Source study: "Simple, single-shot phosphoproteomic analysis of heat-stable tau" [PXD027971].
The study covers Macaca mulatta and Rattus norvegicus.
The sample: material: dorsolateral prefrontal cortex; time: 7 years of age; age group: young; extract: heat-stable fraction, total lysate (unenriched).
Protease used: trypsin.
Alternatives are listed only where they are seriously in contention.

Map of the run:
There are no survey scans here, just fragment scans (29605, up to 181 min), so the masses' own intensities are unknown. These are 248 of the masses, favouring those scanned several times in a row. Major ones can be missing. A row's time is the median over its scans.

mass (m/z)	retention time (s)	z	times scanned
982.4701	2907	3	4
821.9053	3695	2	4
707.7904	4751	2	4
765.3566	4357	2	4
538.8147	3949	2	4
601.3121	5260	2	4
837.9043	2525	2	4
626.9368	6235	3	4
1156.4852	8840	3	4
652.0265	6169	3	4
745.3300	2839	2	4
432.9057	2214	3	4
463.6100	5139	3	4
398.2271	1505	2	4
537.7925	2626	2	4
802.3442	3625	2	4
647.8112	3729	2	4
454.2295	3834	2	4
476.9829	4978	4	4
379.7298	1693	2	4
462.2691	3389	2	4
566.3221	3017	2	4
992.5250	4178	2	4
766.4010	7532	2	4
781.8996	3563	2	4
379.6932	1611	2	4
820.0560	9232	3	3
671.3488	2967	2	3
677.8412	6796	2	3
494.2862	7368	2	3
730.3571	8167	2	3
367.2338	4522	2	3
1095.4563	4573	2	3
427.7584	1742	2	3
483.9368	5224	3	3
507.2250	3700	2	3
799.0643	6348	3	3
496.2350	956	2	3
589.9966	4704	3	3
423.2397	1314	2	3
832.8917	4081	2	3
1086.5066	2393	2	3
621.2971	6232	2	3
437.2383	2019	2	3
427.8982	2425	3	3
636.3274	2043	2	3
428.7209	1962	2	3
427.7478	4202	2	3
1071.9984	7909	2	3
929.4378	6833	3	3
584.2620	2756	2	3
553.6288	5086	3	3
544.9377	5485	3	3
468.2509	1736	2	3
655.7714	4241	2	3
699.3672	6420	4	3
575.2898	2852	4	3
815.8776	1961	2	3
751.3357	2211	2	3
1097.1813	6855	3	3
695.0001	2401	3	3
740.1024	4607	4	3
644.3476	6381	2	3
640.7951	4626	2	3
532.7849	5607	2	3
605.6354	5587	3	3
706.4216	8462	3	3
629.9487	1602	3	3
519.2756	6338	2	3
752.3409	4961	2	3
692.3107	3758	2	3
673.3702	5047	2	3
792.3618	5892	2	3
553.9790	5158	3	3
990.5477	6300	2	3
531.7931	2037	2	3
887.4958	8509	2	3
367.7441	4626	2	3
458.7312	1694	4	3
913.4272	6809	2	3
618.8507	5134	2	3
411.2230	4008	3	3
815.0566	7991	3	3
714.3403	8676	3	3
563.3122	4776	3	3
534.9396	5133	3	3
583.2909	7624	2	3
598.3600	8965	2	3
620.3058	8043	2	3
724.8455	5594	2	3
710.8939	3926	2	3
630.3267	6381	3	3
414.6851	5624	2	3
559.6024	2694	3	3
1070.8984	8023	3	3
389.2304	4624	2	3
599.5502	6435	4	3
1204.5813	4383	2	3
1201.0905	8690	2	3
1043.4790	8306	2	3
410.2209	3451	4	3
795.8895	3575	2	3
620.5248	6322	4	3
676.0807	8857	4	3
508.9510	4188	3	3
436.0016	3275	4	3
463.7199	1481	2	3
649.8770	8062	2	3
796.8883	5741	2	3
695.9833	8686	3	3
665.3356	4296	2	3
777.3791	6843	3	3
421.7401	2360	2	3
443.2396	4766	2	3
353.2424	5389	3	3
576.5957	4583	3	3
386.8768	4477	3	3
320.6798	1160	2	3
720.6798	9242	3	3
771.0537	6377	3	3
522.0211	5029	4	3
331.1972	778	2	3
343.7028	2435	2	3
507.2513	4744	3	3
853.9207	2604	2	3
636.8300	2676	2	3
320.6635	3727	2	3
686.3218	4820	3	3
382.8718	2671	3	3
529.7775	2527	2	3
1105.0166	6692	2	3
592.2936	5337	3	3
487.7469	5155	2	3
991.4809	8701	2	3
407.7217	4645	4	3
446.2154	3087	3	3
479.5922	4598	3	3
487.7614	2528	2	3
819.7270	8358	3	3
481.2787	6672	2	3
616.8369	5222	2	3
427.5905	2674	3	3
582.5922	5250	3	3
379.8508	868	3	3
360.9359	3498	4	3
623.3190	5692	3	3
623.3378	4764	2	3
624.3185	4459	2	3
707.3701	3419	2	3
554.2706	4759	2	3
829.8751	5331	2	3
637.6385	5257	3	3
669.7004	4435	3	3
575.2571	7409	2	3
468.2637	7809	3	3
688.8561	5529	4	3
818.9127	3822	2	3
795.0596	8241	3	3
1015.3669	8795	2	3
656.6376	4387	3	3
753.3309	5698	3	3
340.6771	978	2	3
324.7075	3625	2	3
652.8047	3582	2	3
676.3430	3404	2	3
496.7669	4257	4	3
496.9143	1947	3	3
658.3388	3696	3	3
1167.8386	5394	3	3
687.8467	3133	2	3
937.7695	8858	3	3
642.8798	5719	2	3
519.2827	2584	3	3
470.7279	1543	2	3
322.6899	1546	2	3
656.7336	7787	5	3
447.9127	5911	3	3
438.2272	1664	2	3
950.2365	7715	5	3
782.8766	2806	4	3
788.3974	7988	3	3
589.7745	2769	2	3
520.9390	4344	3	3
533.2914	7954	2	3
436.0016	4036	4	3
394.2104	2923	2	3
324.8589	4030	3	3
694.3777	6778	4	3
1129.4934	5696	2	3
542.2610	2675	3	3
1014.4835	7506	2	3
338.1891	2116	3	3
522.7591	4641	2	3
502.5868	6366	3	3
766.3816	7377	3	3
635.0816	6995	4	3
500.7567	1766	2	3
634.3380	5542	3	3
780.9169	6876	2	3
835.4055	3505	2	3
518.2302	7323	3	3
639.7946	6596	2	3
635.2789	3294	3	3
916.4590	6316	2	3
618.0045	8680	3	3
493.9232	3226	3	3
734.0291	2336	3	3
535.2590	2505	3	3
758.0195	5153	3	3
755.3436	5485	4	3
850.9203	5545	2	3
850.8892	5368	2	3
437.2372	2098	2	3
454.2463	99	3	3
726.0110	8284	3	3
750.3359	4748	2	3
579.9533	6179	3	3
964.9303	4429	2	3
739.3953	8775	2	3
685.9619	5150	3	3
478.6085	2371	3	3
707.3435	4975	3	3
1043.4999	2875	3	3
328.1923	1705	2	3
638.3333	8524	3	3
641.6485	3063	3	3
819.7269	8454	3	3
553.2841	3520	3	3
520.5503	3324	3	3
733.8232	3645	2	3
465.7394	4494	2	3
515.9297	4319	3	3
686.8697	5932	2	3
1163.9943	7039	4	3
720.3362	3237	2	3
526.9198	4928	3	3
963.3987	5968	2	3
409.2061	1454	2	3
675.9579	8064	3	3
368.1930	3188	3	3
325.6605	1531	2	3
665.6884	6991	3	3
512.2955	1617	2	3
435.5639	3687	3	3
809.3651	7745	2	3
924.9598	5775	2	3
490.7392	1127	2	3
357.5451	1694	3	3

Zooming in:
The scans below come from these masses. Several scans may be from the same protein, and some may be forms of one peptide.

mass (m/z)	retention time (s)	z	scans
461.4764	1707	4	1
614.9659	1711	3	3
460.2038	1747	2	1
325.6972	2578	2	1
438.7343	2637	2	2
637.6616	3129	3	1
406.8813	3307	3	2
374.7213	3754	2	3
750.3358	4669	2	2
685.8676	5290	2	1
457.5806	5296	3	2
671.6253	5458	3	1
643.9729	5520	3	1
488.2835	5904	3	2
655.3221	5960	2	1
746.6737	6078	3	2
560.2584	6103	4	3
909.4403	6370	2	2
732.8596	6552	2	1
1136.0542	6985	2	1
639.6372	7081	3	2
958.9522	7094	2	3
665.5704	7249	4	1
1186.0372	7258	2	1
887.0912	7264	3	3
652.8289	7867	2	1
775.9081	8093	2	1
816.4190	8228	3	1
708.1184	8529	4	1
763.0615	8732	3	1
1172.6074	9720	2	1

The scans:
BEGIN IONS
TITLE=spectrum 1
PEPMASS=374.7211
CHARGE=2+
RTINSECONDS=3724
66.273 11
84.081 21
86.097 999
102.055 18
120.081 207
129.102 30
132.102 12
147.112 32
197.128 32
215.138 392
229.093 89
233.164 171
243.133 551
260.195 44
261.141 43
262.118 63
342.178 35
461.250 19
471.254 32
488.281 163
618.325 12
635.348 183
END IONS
Match: none found

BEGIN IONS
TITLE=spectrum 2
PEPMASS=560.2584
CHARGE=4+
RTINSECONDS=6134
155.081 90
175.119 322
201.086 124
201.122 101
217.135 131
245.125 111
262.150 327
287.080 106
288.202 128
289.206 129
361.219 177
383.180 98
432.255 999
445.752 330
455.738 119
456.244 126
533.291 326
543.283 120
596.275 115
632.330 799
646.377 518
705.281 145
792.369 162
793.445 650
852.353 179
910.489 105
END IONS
Match: PKHVFSVDMTC(cam)GSC(cam)AEAVSR
Assignment confidence: high, 90%
Close rivals: none close
Fragment matches: 175.119 [y1]; 262.150 [y2]; 361.219 [y3]; 432.255 [y4]; 632.330 [y6]; 792.369 [y7]; 910.489 [b8]; 455.738 [b8(2+)]; 245.125 [y2-NH3]; 543.283 [y5-H2O]; 201.086 [AE internal]; 456.244 [b8(2+) 13C]

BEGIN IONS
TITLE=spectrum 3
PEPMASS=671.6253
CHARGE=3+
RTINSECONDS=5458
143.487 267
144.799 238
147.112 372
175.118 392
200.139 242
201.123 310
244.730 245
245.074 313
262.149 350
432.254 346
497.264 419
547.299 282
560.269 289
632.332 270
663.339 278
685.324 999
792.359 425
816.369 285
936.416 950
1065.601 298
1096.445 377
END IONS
Compared with scan 2, this peptide measures about 225.15 Da lighter. Recurring here: that scan's y1, y2, y4, y6 and y7. Shifted by that mass: that scan's b8 to 685.324 (b6 here).
Match: HVFSVDMTC(cam)GSC(cam)AEAVSR
Assignment confidence: very high, 99%
Close rivals: none close
Fragment matches: 175.118 [y1]; 262.149 [y2]; 432.254 [y4]; 632.332 [y6]; 792.359 [y7]; 936.416 [y9]; 1096.445 [y10]; 685.324 [b6]; 816.369 [b7]

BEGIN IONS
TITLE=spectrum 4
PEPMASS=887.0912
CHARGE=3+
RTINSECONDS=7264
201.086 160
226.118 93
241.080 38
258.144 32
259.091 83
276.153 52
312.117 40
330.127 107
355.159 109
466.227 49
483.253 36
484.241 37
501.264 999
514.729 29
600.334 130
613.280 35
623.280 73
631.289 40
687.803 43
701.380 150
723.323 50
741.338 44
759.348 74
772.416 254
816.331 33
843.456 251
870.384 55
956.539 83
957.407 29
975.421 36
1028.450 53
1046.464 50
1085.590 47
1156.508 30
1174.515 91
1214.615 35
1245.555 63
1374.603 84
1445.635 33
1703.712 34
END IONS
Match: IGTETEGAESAQAEAEELAATVPQEK
Assignment confidence: very high, 99%
Close rivals: none close
Fragment matches: 276.153 [y2]; 501.264 [y4]; 600.334 [y5]; 701.380 [y6]; 772.416 [y7]; 843.456 [y8]; 956.539 [y9]; 1085.590 [y10]; 1214.615 [y11]; 631.289 [b6]; 759.348 [b8]; 975.421 [b10]; 1046.464 [b11]; 1174.515 [b12]; 1245.555 [b13]; 1374.603 [b14]; 1445.635 [b15]; 1703.712 [b17]; 258.144 [y2-H2O]; 483.253 [y4-H2O]; 484.241 [b5-H2O]; 613.280 [b6-H2O]; 741.338 [b8-H2O]; 870.384 [b9-H2O]; 957.407 [b10-H2O]; 1028.450 [b11-H2O]; 1156.508 [b12-H2O]; 201.086 [AE internal]; 226.118 [PQ internal]; 241.080 [EE-H2O internal]; 259.091 [EE internal]; 312.117 [EAE-H2O internal]; 330.127 [EAE internal]; 355.159 [PQE internal]

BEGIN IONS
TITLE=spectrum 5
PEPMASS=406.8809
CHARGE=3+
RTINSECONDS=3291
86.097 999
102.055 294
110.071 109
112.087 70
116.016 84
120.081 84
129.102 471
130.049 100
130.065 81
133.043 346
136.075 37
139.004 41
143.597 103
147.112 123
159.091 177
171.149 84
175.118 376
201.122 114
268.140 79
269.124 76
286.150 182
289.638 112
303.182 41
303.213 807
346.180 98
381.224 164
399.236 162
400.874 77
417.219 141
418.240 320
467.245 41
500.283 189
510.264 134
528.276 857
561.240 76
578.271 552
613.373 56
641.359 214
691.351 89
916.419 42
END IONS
Match: ERLELC(cam)DKR
Assignment confidence: very high, 99%
Close rivals: none close
Fragment matches: 175.118 [y1]; 303.213 [y2]; 418.240 [y3]; 578.271 [y4]; 289.638 [y4(2+)]; 691.351 [y5]; 346.180 [y5(2+)]; 467.245 [y7(2+)]; 286.150 [b2]; 399.236 [b3]; 528.276 [b4]; 641.359 [b5]; 916.419 [b7]; 143.597 [y2-NH3(2+)]; 561.240 [y4-NH3]; 268.140 [b2-H2O]; 269.124 [b2-NH3]; 381.224 [b3-H2O]; 510.264 [b4-H2O]; 102.055 [a1]; 500.283 [a4]; 400.874 [precursor-H2O(3+)]; 86.097 [immonium L/I]; 112.087 [immonium R-NH3]; 133.043 [immonium C(cam)]

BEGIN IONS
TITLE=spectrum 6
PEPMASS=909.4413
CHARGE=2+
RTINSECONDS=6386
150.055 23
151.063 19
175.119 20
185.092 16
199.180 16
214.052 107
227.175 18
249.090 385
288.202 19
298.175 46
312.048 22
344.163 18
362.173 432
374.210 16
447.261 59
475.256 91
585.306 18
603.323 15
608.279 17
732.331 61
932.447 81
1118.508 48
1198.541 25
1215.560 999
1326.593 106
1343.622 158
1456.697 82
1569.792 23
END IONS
Match: TM(ox)LLQPGESLGSYSYR
Assignment confidence: very high, 99%
Close rivals: none close
Fragment matches: 175.119 [y1]; 732.331 [y6]; 932.447 [y8]; 1118.508 [y10]; 1215.560 [y11]; 608.279 [y11(2+)]; 1343.622 [y12]; 1456.697 [y13]; 1569.792 [y14]; 249.090 [b2]; 362.173 [b3]; 475.256 [b4]; 603.323 [b5]; 1198.541 [y11-NH3]; 1326.593 [y12-NH3]; 185.092 [b2-CH4SO]; 298.175 [b3-CH4SO]; 344.163 [b3-H2O]; 585.306 [b5-H2O]; 447.261 [a4]; 199.180 [LL-CO internal]; 227.175 [LL internal]; 374.210 [M(ox)LL internal]

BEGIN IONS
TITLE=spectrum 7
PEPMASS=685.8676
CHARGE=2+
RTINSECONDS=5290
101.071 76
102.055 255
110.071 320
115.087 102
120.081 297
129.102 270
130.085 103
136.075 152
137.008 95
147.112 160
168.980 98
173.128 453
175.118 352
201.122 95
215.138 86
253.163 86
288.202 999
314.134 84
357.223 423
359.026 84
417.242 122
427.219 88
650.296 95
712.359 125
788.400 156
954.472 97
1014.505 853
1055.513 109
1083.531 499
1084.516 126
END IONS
Match: SLRPEEIEELR
Assignment confidence: very high, 99%
Close rivals: none close
Fragment matches: 175.118 [y1]; 288.202 [y2]; 417.242 [y3]; 1014.505 [y8]; 201.122 [b2]; 357.223 [b3]; 712.359 [b6]; 1083.531 [b9]; 173.128 [a2]; 102.055 [immonium E]

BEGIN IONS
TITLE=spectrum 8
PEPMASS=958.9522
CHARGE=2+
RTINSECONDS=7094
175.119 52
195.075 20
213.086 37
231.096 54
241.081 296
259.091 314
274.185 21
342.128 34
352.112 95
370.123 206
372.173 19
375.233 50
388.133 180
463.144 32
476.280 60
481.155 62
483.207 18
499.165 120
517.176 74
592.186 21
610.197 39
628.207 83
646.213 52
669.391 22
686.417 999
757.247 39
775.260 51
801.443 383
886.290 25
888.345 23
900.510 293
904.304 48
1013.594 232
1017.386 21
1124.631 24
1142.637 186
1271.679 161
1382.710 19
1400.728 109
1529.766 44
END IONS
Match: EEEEEEELVDPLTTVR
Assignment confidence: very high, 99%
Close rivals: none close
Fragment matches: 175.119 [y1]; 274.185 [y2]; 375.233 [y3]; 476.280 [y4]; 686.417 [y6]; 801.443 [y7]; 900.510 [y8]; 1013.594 [y9]; 1142.637 [y10]; 1271.679 [y11]; 1400.728 [y12]; 1529.766 [y13]; 259.091 [b2]; 388.133 [b3]; 517.176 [b4]; 646.213 [b5]; 775.260 [b6]; 904.304 [b7]; 1017.386 [b8]; 669.391 [y6-NH3]; 1124.631 [y10-H2O]; 1382.710 [y12-H2O]; 241.081 [b2-H2O]; 370.123 [b3-H2O]; 499.165 [b4-H2O]; 628.207 [b5-H2O]; 757.247 [b6-H2O]; 886.290 [b7-H2O]; 231.096 [a2]; 213.086 [DP internal]; 372.173 [EEL internal]

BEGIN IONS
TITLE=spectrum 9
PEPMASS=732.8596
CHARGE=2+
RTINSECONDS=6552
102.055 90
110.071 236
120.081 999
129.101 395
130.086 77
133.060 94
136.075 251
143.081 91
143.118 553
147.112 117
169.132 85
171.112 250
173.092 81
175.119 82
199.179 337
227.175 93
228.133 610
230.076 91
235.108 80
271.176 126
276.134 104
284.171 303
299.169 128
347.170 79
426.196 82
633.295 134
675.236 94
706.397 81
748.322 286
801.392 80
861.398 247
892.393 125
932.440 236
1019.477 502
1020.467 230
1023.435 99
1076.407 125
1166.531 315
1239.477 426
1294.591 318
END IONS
Match: AVGAFSAIDSFDHK
Assignment confidence: very high, 99%
Close rivals: none close
Fragment matches: 147.112 [y1]; 284.171 [y2]; 633.295 [y5]; 748.322 [y6]; 861.398 [y7]; 932.440 [y8]; 1019.477 [y9]; 1166.531 [y10]; 1294.591 [y12]; 171.112 [b2]; 228.133 [b3]; 299.169 [b4]; 129.101 [y1-H2O]; 130.086 [y1-NH3]; 143.118 [a2]; 271.176 [a4]; 235.108 [FS internal]; 276.134 [GAF internal]; 110.071 [immonium H]; 120.081 [immonium F]

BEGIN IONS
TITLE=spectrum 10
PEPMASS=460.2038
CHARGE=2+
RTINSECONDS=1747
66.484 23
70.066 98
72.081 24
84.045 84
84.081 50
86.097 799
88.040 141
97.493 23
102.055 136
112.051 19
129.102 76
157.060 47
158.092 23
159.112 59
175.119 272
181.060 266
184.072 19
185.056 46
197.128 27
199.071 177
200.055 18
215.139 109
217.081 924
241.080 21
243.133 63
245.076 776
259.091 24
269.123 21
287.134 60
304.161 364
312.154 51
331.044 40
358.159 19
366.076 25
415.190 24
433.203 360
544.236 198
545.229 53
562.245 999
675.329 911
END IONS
Match: DEIEEER
Assignment confidence: very high, 99%
Close rivals: none close
Fragment matches: 175.119 [y1]; 304.161 [y2]; 433.203 [y3]; 562.245 [y4]; 675.329 [y5]; 245.076 [b2]; 358.159 [b3]; 158.092 [y1-NH3]; 287.134 [y2-NH3]; 415.190 [y3-H2O]; 544.236 [y4-H2O]; 88.040 [a1]; 217.081 [a2]; 215.139 [EI-CO internal]; 241.080 [EE-H2O internal]; 243.133 [EI internal]; 259.091 [EE internal]; 84.045 [immonium E-H2O]; 86.097 [immonium L/I]; 102.055 [immonium E]

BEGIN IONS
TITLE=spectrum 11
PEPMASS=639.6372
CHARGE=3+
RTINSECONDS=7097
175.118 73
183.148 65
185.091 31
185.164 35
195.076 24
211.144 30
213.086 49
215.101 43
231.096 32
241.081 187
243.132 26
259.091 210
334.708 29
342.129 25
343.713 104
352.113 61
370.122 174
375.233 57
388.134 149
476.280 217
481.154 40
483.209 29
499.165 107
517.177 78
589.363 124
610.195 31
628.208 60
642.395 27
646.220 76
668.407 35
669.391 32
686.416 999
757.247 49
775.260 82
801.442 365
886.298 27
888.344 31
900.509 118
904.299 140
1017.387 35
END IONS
Same neutral mass as scan 8, in a different charge state and at about the same time. Recurring here: scan 8's b7, b8, y1, y3, y4, y6, y7 and y8.
Match: EEEEEEELVDPLTTVR
Assignment confidence: very high, 99%
Close rivals: none close
Fragment matches: 175.118 [y1]; 375.233 [y3]; 476.280 [y4]; 589.363 [y5]; 686.416 [y6]; 343.713 [y6(2+)]; 801.442 [y7]; 900.509 [y8]; 259.091 [b2]; 388.134 [b3]; 517.177 [b4]; 646.220 [b5]; 775.260 [b6]; 904.299 [b7]; 1017.387 [b8]; 668.407 [y6-H2O]; 669.391 [y6-NH3]; 334.708 [y6-H2O(2+)]; 241.081 [b2-H2O]; 370.122 [b3-H2O]; 499.165 [b4-H2O]; 628.208 [b5-H2O]; 757.247 [b6-H2O]; 886.298 [b7-H2O]; 231.096 [a2]; 183.148 [PL-CO internal]; 185.091 [DP-CO internal]; 211.144 [PL internal]; 213.086 [DP internal]; 215.101 [VD internal]; 243.132 [EL internal]

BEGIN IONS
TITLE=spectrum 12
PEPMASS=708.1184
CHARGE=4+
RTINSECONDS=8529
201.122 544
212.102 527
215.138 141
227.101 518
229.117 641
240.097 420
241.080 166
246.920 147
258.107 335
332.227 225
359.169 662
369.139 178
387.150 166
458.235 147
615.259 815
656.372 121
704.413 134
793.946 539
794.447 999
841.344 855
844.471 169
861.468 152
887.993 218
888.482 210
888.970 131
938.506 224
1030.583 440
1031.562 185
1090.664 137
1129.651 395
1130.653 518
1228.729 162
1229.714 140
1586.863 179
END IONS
Match: VEEQEPELTSTPNFVVEVIKNDGKK
Assignment confidence: high, 90%
Close rivals: none close
Fragment matches: 332.227 [y3]; 1030.583 [y9]; 1129.651 [y10]; 1228.729 [y11]; 793.946 [y14(2+)]; 844.471 [y15(2+)]; 887.993 [y16(2+)]; 938.506 [y17(2+)]; 229.117 [b2]; 615.259 [b5]; 201.122 [a2]; 212.102 [PN internal]; 215.138 [LT internal]; 227.101 [EP internal]; 240.097 [EQ-H2O internal]; 258.107 [EQ internal]; 359.169 [PNF internal]; 369.139 [EEQ-H2O internal]; 387.150 [EEQ internal]; 458.235 [PNFV internal]; 794.447 [y14(2+) 13C]; 1130.653 [y10 13C]

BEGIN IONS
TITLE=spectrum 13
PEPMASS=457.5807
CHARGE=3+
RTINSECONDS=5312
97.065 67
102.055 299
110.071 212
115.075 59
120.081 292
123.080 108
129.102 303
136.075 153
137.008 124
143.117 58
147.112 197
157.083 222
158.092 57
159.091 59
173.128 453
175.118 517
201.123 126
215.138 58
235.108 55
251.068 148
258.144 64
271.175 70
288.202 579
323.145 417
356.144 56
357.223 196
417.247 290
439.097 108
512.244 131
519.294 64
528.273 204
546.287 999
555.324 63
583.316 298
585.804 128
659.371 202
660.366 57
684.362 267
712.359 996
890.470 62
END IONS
The same neutral mass as scan 7, at another charge and at about the same time. Shared peaks include that scan's b2, b3, b6, y1, y2 and y3.
Match: SLRPEEIEELR
Assignment confidence: very high, 99%
Close rivals: none close
Fragment matches: 175.118 [y1]; 288.202 [y2]; 417.247 [y3]; 546.287 [y4]; 659.371 [y5]; 585.804 [y9(2+)]; 201.123 [b2]; 357.223 [b3]; 583.316 [b5]; 712.359 [b6]; 158.092 [y1-NH3]; 271.175 [y2-NH3]; 528.273 [y4-H2O]; 173.128 [a2]; 555.324 [a5]; 684.362 [a6]; 356.144 [PEE internal]; 512.244 [RPEE internal]; 102.055 [immonium E]

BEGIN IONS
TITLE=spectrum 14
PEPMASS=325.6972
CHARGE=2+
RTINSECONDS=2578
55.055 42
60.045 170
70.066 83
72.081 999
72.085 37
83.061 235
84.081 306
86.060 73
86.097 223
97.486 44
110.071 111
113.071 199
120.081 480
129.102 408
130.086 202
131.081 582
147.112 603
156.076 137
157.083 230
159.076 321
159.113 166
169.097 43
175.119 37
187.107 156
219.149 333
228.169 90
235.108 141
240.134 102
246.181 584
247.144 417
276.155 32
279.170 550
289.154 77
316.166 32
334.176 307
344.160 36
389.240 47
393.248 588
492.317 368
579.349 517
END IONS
Match: unassigned

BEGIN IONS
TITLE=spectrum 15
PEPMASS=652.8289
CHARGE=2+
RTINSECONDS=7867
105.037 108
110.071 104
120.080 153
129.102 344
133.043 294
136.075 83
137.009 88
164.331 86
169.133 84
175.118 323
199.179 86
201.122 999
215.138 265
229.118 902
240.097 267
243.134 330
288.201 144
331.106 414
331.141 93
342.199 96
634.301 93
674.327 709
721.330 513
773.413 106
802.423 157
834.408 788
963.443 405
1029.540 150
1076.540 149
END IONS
Match: DLLELSCNELR
Assignment confidence: very high, 99%
Close rivals: none close
Fragment matches: 175.118 [y1]; 288.201 [y2]; 634.301 [y5]; 721.330 [y6]; 834.408 [y7]; 963.443 [y8]; 1076.540 [y9]; 229.118 [b2]; 342.199 [b3]; 201.122 [a2]; 215.138 [LE-CO internal]; 243.134 [LE internal]

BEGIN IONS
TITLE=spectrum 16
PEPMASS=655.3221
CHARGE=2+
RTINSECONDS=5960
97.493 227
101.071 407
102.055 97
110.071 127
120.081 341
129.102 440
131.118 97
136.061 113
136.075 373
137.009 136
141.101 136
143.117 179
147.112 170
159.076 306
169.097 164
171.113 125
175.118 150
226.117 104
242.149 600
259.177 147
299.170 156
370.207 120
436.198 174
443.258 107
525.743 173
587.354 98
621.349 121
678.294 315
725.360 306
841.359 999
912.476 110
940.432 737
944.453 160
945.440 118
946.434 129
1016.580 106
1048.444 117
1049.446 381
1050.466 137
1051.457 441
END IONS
Match: AGLQVYNQCWK
Assignment confidence: very high, 99%
Close rivals: none close
Fragment matches: 147.112 [y1]; 436.198 [y3]; 678.294 [y5]; 841.359 [y6]; 940.432 [y7]; 242.149 [b3]; 370.207 [b4]; 129.102 [y1-H2O]; 1051.457 [y8-NH3]; 101.071 [a2]; 143.117 [GL-CO internal]; 171.113 [GL internal]; 299.170 [GLQ internal]; 136.075 [immonium Y]

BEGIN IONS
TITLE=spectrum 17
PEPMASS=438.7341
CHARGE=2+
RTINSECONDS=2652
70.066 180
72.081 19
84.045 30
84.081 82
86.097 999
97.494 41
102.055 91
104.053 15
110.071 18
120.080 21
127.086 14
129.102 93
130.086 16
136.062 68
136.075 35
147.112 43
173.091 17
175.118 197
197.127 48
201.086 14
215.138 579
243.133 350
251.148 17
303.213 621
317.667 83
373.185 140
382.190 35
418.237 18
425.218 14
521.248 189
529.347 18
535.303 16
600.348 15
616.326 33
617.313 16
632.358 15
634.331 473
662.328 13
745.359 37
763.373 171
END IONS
Against scan 5, the neutral mass is about 342.17 Da lighter. The peaks in common include scan 5's y1, y2 and y3.
Match: LELCDKR
Assignment confidence: very high, 99%
Close rivals: none close
Fragment matches: 175.118 [y1]; 303.213 [y2]; 418.237 [y3]; 521.248 [y4]; 634.331 [y5]; 317.667 [y5(2+)]; 763.373 [y6]; 382.190 [y6(2+)]; 243.133 [b2]; 616.326 [y5-H2O]; 745.359 [y6-H2O]; 373.185 [y6-H2O(2+)]; 215.138 [a2]; 84.045 [immonium E-H2O]; 84.081 [immonium K-NH3]; 86.097 [immonium L/I]; 102.055 [immonium E]

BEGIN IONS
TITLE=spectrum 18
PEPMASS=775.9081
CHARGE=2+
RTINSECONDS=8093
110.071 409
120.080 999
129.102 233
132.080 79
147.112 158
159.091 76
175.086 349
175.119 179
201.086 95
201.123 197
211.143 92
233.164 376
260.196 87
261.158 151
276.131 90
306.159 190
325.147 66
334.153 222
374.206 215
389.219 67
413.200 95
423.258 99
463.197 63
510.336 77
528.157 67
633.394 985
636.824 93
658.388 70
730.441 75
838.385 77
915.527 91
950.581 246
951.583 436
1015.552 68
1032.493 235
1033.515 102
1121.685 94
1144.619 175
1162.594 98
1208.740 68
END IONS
Match: LFQEDDGIPLYLK
Assignment confidence: very high, 99%
Close rivals: none close
Fragment matches: 147.112 [y1]; 260.196 [y2]; 423.258 [y3]; 633.394 [y5]; 1162.594 [y10]; 261.158 [b2]; 389.219 [b3]; 129.102 [y1-H2O]; 1015.552 [y9-H2O]; 636.824 [y11-H2O(2+)]; 233.164 [a2]; 211.143 [IP internal]; 276.131 [FQ internal]; 374.206 [PLY internal]; 120.080 [immonium F]

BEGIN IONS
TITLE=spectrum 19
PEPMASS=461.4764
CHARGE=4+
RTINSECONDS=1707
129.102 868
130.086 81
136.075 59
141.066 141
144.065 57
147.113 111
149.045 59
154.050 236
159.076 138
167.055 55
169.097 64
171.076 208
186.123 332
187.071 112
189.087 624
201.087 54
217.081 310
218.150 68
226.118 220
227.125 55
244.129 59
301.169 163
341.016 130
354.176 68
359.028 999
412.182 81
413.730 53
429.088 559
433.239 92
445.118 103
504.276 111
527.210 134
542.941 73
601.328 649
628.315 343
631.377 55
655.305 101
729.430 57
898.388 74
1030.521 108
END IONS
Match: SEGEGKPQGEDKPASQAK
Assignment confidence: very high, 99%
Close rivals: none close
Fragment matches: 147.113 [y1]; 218.150 [y2]; 433.239 [y4]; 504.276 [y5]; 601.328 [y6]; 301.169 [y6(2+)]; 729.430 [y7]; 1030.521 [y10]; 628.315 [y12(2+)]; 542.941 [y16(3+)]; 217.081 [b2]; 129.102 [y1-H2O]; 130.086 [y1-NH3]; 244.129 [y5-NH3(2+)]; 189.087 [a2]; 412.182 [PQGE internal]; 527.210 [PQGED internal]; 655.305 [PQGEDK internal]

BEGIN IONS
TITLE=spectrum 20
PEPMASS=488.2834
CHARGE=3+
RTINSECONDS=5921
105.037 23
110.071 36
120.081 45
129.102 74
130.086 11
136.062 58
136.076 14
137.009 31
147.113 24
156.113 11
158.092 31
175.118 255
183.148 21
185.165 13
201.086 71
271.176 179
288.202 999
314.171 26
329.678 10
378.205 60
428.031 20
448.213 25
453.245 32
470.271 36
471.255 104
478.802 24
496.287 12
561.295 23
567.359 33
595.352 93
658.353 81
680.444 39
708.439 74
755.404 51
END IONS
Match: ERPLVIPPIASDR
Assignment confidence: very high, 99%
Close rivals: none close
Fragment matches: 175.118 [y1]; 448.213 [y4]; 561.295 [y5]; 658.353 [y6]; 329.678 [y6(2+)]; 755.404 [y7]; 378.205 [y7(2+)]; 496.287 [b4]; 595.352 [b5]; 708.439 [b6]; 158.092 [y1-NH3]; 567.359 [a5]; 680.444 [a6]

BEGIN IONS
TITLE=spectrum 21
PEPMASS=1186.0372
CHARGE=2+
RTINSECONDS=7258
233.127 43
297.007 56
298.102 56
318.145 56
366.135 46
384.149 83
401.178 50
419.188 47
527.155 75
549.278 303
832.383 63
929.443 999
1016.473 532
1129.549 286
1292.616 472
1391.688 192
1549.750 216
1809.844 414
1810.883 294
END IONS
Match: QADSC(cam)PYGTVYLSPPADTSWR
Assignment confidence: high, 90%
Close rivals: none close
Fragment matches: 549.278 [y4]; 832.383 [y7]; 929.443 [y8]; 1016.473 [y9]; 1129.549 [y10]; 1292.616 [y11]; 1391.688 [y12]; 1549.750 [y14]; 1809.844 [y16]; 298.102 [b3-NH3]; 384.149 [b4-H2O]; 318.145 [PYG internal]; 419.188 [PYGT internal]

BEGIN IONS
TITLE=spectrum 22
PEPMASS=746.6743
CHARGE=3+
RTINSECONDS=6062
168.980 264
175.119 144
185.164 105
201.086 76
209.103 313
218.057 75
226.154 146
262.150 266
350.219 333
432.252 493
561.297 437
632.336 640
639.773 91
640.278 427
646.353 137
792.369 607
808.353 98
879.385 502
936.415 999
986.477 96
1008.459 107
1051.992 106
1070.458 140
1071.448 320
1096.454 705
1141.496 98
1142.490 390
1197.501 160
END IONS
Same neutral mass as scan 2, at another charge. Recurring here: that scan's y1, y2, y4, y6 and y7.
Match: PKHVFSVDMTC(cam)GSC(cam)AEAVSR
Assignment confidence: very high, 99%
Close rivals: none close
Fragment matches: 175.119 [y1]; 262.150 [y2]; 432.252 [y4]; 561.297 [y5]; 632.336 [y6]; 792.369 [y7]; 879.385 [y8]; 936.415 [y9]; 1096.454 [y10]; 1197.501 [y11]; 226.154 [b2]; 201.086 [AE internal]; 218.057 [C(cam)G internal]

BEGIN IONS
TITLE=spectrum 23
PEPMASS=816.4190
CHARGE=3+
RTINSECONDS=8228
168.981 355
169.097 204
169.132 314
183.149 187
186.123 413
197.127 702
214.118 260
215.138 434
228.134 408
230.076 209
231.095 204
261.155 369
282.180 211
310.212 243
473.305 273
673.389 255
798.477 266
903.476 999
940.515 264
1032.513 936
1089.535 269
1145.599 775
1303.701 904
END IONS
Match: LTQTSSTEQLNVLETEAEVLNK
Assignment confidence: high, 90%
Close rivals: none close
Fragment matches: 261.155 [y2]; 473.305 [y4]; 673.389 [y6]; 903.476 [y8]; 1032.513 [y9]; 1145.599 [y10]; 215.138 [b2]; 1089.535 [b10]; 197.127 [b2-H2O]; 186.123 [NV-CO internal]; 214.118 [NV internal]; 228.134 [LN internal]; 231.095 [TE internal]

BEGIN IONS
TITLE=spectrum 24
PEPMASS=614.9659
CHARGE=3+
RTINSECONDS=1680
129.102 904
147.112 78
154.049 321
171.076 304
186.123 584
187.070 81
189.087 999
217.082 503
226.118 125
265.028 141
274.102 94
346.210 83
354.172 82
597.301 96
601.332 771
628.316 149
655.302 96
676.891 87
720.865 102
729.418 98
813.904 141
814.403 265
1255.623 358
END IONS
The same neutral mass as scan 19, at another charge and at about the same time. Recurring here: that scan's b2, y1, y6, y7 and y12(2+).
Match: SEGEGKPQGEDKPASQAK
Assignment confidence: high, 90%
Close rivals: none close
Fragment matches: 147.112 [y1]; 346.210 [y3]; 601.332 [y6]; 729.418 [y7]; 1255.623 [y12]; 628.316 [y12(2+)]; 720.865 [y14(2+)]; 813.904 [y16(2+)]; 217.082 [b2]; 274.102 [b3]; 129.102 [y1-H2O]; 189.087 [a2]; 186.123 [GK internal]; 187.070 [EG internal]; 226.118 [PQ internal]; 655.302 [PQGEDK internal]; 814.403 [y16(2+) 13C]

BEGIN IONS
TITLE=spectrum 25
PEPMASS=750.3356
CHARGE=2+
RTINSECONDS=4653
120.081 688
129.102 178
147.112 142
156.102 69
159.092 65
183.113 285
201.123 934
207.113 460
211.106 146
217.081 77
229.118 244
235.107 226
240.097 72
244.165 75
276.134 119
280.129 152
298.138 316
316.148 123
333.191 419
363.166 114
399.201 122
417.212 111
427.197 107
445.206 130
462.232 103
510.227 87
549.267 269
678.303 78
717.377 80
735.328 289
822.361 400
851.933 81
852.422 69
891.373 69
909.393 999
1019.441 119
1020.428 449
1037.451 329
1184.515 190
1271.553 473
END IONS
Match: EVSFQSSGESEWK
Assignment confidence: very high, 99%
Close rivals: none close
Fragment matches: 147.112 [y1]; 333.191 [y2]; 462.232 [y3]; 549.267 [y4]; 735.328 [y6]; 909.393 [y8]; 1037.451 [y9]; 1184.515 [y10]; 1271.553 [y11]; 229.118 [b2]; 316.148 [b3]; 678.303 [b6]; 822.361 [b8]; 129.102 [y1-H2O]; 1019.441 [y9-H2O]; 510.227 [y9-H2O(2+)]; 211.106 [b2-H2O]; 298.138 [b3-H2O]; 445.206 [b4-H2O]; 1020.428 [b10-H2O]; 201.123 [a2]; 207.113 [SF-CO internal]; 217.081 [ES internal]; 235.107 [SF internal]; 276.134 [FQ internal]; 363.166 [SFQ internal]; 120.081 [immonium F]; 159.092 [immonium W]

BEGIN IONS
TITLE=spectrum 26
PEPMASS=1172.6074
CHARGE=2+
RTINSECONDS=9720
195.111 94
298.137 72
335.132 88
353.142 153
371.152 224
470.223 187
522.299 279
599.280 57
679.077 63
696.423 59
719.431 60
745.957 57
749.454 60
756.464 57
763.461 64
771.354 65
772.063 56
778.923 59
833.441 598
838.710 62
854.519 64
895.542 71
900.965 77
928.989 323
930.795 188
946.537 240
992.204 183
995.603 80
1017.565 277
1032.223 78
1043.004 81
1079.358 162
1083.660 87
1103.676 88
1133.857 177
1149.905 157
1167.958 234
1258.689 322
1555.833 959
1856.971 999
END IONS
Match: EATSVPGFPAEGAIALPVDFLSR
Assignment confidence: high, 90%
Close rivals: none close
Fragment matches: 522.299 [y4]; 833.441 [y7]; 946.537 [y8]; 1017.565 [y9]; 1555.833 [y15]; 1856.971 [y18]; 928.989 [y18(2+)]; 371.152 [b4-H2O]; 470.223 [b5-H2O]; 771.354 [b8-H2O]; 298.137 [PAE internal]; 599.280 [PGFPAE internal]

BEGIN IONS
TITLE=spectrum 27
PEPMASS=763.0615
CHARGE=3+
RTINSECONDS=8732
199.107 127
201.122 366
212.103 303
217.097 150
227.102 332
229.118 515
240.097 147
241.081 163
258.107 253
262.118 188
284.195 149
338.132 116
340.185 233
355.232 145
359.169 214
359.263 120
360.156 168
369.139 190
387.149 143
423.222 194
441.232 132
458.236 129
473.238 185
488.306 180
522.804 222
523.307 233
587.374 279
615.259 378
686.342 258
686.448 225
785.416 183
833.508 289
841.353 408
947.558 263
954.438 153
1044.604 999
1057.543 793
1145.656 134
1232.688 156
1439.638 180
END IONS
Relative to scan 12, this peptide measures about 542.28 Da lighter. The peaks in common include that scan's b2 and b5. Moved by the same mass, divided by the ion's charge: that scan's y9 to 488.306 (y4 here), y10 to 587.374 (y5 here), y11 to 686.448 (y6 here), y14(2+) to 522.804 (y9(2+) here).
Match: VEEQEPELTSTPNFVVEVIK
Assignment confidence: very high, 99%
Close rivals: none close
Fragment matches: 359.263 [y3]; 488.306 [y4]; 587.374 [y5]; 686.448 [y6]; 833.508 [y7]; 947.558 [y8]; 1044.604 [y9]; 522.804 [y9(2+)]; 1145.656 [y10]; 1232.688 [y11]; 229.118 [b2]; 615.259 [b5]; 841.353 [b7]; 954.438 [b8]; 201.122 [a2]; 199.107 [TP internal]; 212.103 [PN internal]; 227.102 [EP internal]; 240.097 [EQ-H2O internal]; 258.107 [EQ internal]; 262.118 [NF internal]; 340.185 [PEL internal]; 359.169 [PNF internal]; 369.139 [EEQ-H2O internal]; 387.149 [EEQ internal]; 441.232 [PELT internal]; 458.236 [PNFV internal]; 523.307 [y9(2+) 13C]

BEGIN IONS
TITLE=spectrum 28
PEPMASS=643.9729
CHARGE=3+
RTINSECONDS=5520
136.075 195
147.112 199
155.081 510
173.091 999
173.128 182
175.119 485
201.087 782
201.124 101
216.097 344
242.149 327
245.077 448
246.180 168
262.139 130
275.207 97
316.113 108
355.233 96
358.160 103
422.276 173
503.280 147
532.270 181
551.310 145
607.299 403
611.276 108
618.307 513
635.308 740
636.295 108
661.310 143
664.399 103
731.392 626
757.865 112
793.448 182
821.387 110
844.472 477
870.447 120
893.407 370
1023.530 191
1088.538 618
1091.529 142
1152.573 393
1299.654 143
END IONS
Match: AESQNTFEETELEFKK
Assignment confidence: very high, 99%
Close rivals: none close
Fragment matches: 147.112 [y1]; 275.207 [y2]; 422.276 [y3]; 551.310 [y4]; 664.399 [y5]; 793.448 [y6]; 1023.530 [y8]; 1152.573 [y9]; 1299.654 [y10]; 757.865 [y12(2+)]; 201.087 [b2]; 173.091 [a2]
Looks chimeric with: AEDELLDLQDK [z=2] - 262.139 [y2]; 316.113 [b3]; 503.280 [y4]; 618.307 [y5]; 731.392 [y6]; 844.472 [y7]; 1088.538 [y9]

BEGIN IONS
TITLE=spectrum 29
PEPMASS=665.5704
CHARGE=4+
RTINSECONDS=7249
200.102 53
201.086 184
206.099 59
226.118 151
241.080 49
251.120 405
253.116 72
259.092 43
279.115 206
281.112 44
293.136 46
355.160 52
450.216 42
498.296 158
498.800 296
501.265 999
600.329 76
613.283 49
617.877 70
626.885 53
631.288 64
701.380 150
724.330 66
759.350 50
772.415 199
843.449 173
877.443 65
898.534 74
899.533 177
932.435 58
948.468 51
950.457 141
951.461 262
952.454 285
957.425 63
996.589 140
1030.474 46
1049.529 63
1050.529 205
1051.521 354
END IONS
Same neutral mass as scan 4, in a different charge state and at about the same time. The peaks in common include scan 4's b6, b8, y4, y5, y6, y7 and y8.
Match: IGTETEGAESAQAEAEELAATVPQEK
Assignment confidence: high, 90%
Close rivals: none close
Fragment matches: 501.265 [y4]; 600.329 [y5]; 701.380 [y6]; 772.415 [y7]; 843.449 [y8]; 631.288 [b6]; 759.350 [b8]; 877.443 [y17-H2O(2+)]; 613.283 [b6-H2O]; 957.425 [b10-H2O]; 355.160 [PQE internal]

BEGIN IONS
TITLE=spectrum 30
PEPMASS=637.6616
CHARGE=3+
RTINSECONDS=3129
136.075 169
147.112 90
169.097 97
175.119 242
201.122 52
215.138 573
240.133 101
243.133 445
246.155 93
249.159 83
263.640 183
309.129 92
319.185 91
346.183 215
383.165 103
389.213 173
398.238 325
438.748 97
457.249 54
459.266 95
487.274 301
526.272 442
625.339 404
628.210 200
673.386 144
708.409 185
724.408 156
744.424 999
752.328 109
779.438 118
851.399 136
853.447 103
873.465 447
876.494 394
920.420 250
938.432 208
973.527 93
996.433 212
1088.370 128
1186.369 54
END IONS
Match: GSTHPQSGVSPPAAPAAPGPK
Assignment confidence: very high, 99%
Close rivals: none close
Fragment matches: 147.112 [y1]; 398.238 [y4]; 319.185 [y7(2+)]; 708.409 [y8]; 779.438 [y9]; 876.494 [y10]; 438.748 [y10(2+)]; 487.274 [y11(2+)]; 383.165 [b4]; 752.328 [b8]; 851.399 [b9]; 938.432 [b10]; 920.420 [b10-H2O]; 240.133 [PAA internal]

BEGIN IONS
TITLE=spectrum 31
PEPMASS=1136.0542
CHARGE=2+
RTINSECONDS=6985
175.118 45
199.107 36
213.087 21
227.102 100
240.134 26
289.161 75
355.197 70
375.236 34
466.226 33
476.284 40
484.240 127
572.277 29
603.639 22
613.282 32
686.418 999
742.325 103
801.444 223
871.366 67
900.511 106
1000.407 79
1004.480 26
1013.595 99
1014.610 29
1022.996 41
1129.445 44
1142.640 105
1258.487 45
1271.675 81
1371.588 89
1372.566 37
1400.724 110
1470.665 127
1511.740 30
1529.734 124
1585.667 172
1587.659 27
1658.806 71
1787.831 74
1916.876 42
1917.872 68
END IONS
Compared with scan 8, the neutral mass is about 354.20 Da heavier. The peaks in common include scan 8's y4, y6, y7, y8, y9, y10, y11 and y12. Moved by the same mass: scan 8's b2 to 613.282 (b5 here), b3 to 742.325 (b6 here), b4 to 871.366 (b7 here), b5 to 1000.407 (b8 here), b6 to 1129.445 (b9 here).
Match: PEKEEEEEEELVDPLTTVR
Assignment confidence: high, 90%
Close rivals: none close
Fragment matches: 175.118 [y1]; 375.236 [y3]; 476.284 [y4]; 686.418 [y6]; 801.444 [y7]; 900.511 [y8]; 1013.595 [y9]; 1142.640 [y10]; 1271.675 [y11]; 1400.724 [y12]; 1658.806 [y14]; 1787.831 [y15]; 1916.876 [y16]; 1022.996 [y17(2+)]; 227.102 [b2]; 355.197 [b3]; 484.240 [b4]; 613.282 [b5]; 742.325 [b6]; 871.366 [b7]; 1000.407 [b8]; 1129.445 [b9]; 1258.487 [b10]; 1371.588 [b11]; 1585.667 [b13]; 1511.740 [y13-H2O]; 466.226 [b4-H2O]; 199.107 [a2]; 213.087 [DP internal]; 1917.872 [y16 13C]

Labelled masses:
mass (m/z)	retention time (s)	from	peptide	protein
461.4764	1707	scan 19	SEGEGKPQGEDKPASQAK	TCEAL6
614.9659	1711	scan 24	SEGEGKPQGEDKPASQAK	TCEAL6
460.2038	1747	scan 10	DEIEEER	C1QBP
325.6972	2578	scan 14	not assigned	-
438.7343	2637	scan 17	LELCDKR	Cytochrome b-c1 complex subunit 6 (G7MGR1)
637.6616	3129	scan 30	GSTHPQSGVSPPAAPAAPGPK	GLS
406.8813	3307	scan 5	ERLELC(cam)DKR	Cytochrome b-c1 complex subunit 6 (G7MGR1)
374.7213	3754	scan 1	not assigned	-
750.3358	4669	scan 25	EVSFQSSGESEWK	C1QBP
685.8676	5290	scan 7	SLRPEEIEELR	CABP1
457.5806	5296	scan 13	SLRPEEIEELR	CABP1
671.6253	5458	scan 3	HVFSVDMTC(cam)GSC(cam)AEAVSR	ATOX1
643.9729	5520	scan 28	AESQNTFEETELEFKK	WDR44
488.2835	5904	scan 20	ERPLVIPPIASDR	CCDC92
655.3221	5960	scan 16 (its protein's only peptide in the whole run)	AGLQVYNQCWK	C14H11orf91 (rests on one peptide)
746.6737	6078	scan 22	PKHVFSVDMTC(cam)GSC(cam)AEAVSR	ATOX1
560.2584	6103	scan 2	PKHVFSVDMTC(cam)GSC(cam)AEAVSR	ATOX1
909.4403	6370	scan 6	TM(ox)LLQPGESLGSYSYR	Prostaglandin-H2 D-isomerase (G7NEV6)
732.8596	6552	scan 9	AVGAFSAIDSFDHK	Parvalbumin (A0A8J8YLY9)
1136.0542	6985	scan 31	PEKEEEEEEELVDPLTTVR	Cytochrome b-c1 complex subunit 6 (G7MGR1)
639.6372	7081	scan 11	EEEEEEELVDPLTTVR	Cytochrome b-c1 complex subunit 6 (G7MGR1)
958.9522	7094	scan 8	EEEEEEELVDPLTTVR	Cytochrome b-c1 complex subunit 6 (G7MGR1)
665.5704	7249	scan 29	IGTETEGAESAQAEAEELAATVPQEK	AMPH
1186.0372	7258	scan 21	QADSC(cam)PYGTVYLSPPADTSWR	CRTC1
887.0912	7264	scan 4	IGTETEGAESAQAEAEELAATVPQEK	AMPH
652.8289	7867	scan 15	DLLELSCNELR	SPECC1
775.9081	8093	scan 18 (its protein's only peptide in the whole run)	LFQEDDGIPLYLK	COX7A2 (rests on one peptide)
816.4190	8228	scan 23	LTQTSSTEQLNVLETEAEVLNK	WDR44
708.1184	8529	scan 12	VEEQEPELTSTPNFVVEVIKNDGKK	C1QBP
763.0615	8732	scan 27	VEEQEPELTSTPNFVVEVIK	C1QBP
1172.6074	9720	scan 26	EATSVPGFPAEGAIALPVDFLSR	MAPT

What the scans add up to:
- Scans 2, 3 and 22: 2 peptides of Copper transport protein ATOX1 (ATOX1, H9Z3B8). These scans cover residues 2-21 of its 68 residues.
- Scans 5, 8, 11, 17 and 31: 4 peptides of Cytochrome b-c1 complex subunit 6 (EGK_00714, G7MGR1). These scans cover residues 16-34 and 48-56 of its 91 residues.
- Scans 10, 12, 25 and 27: 4 peptides of Complement component 1 Q subcomponent-binding protein, mitochondrial (C1QBP, H9FZ32). These scans cover residues 88-94, 155-179 and 207-219 of its 281 residues.
- Scans 23 and 28: 2 peptides of WD repeat-containing protein 44 (WDR44, H9ZAC9). These scans cover residues 124-139 and 157-178 of its 912 residues.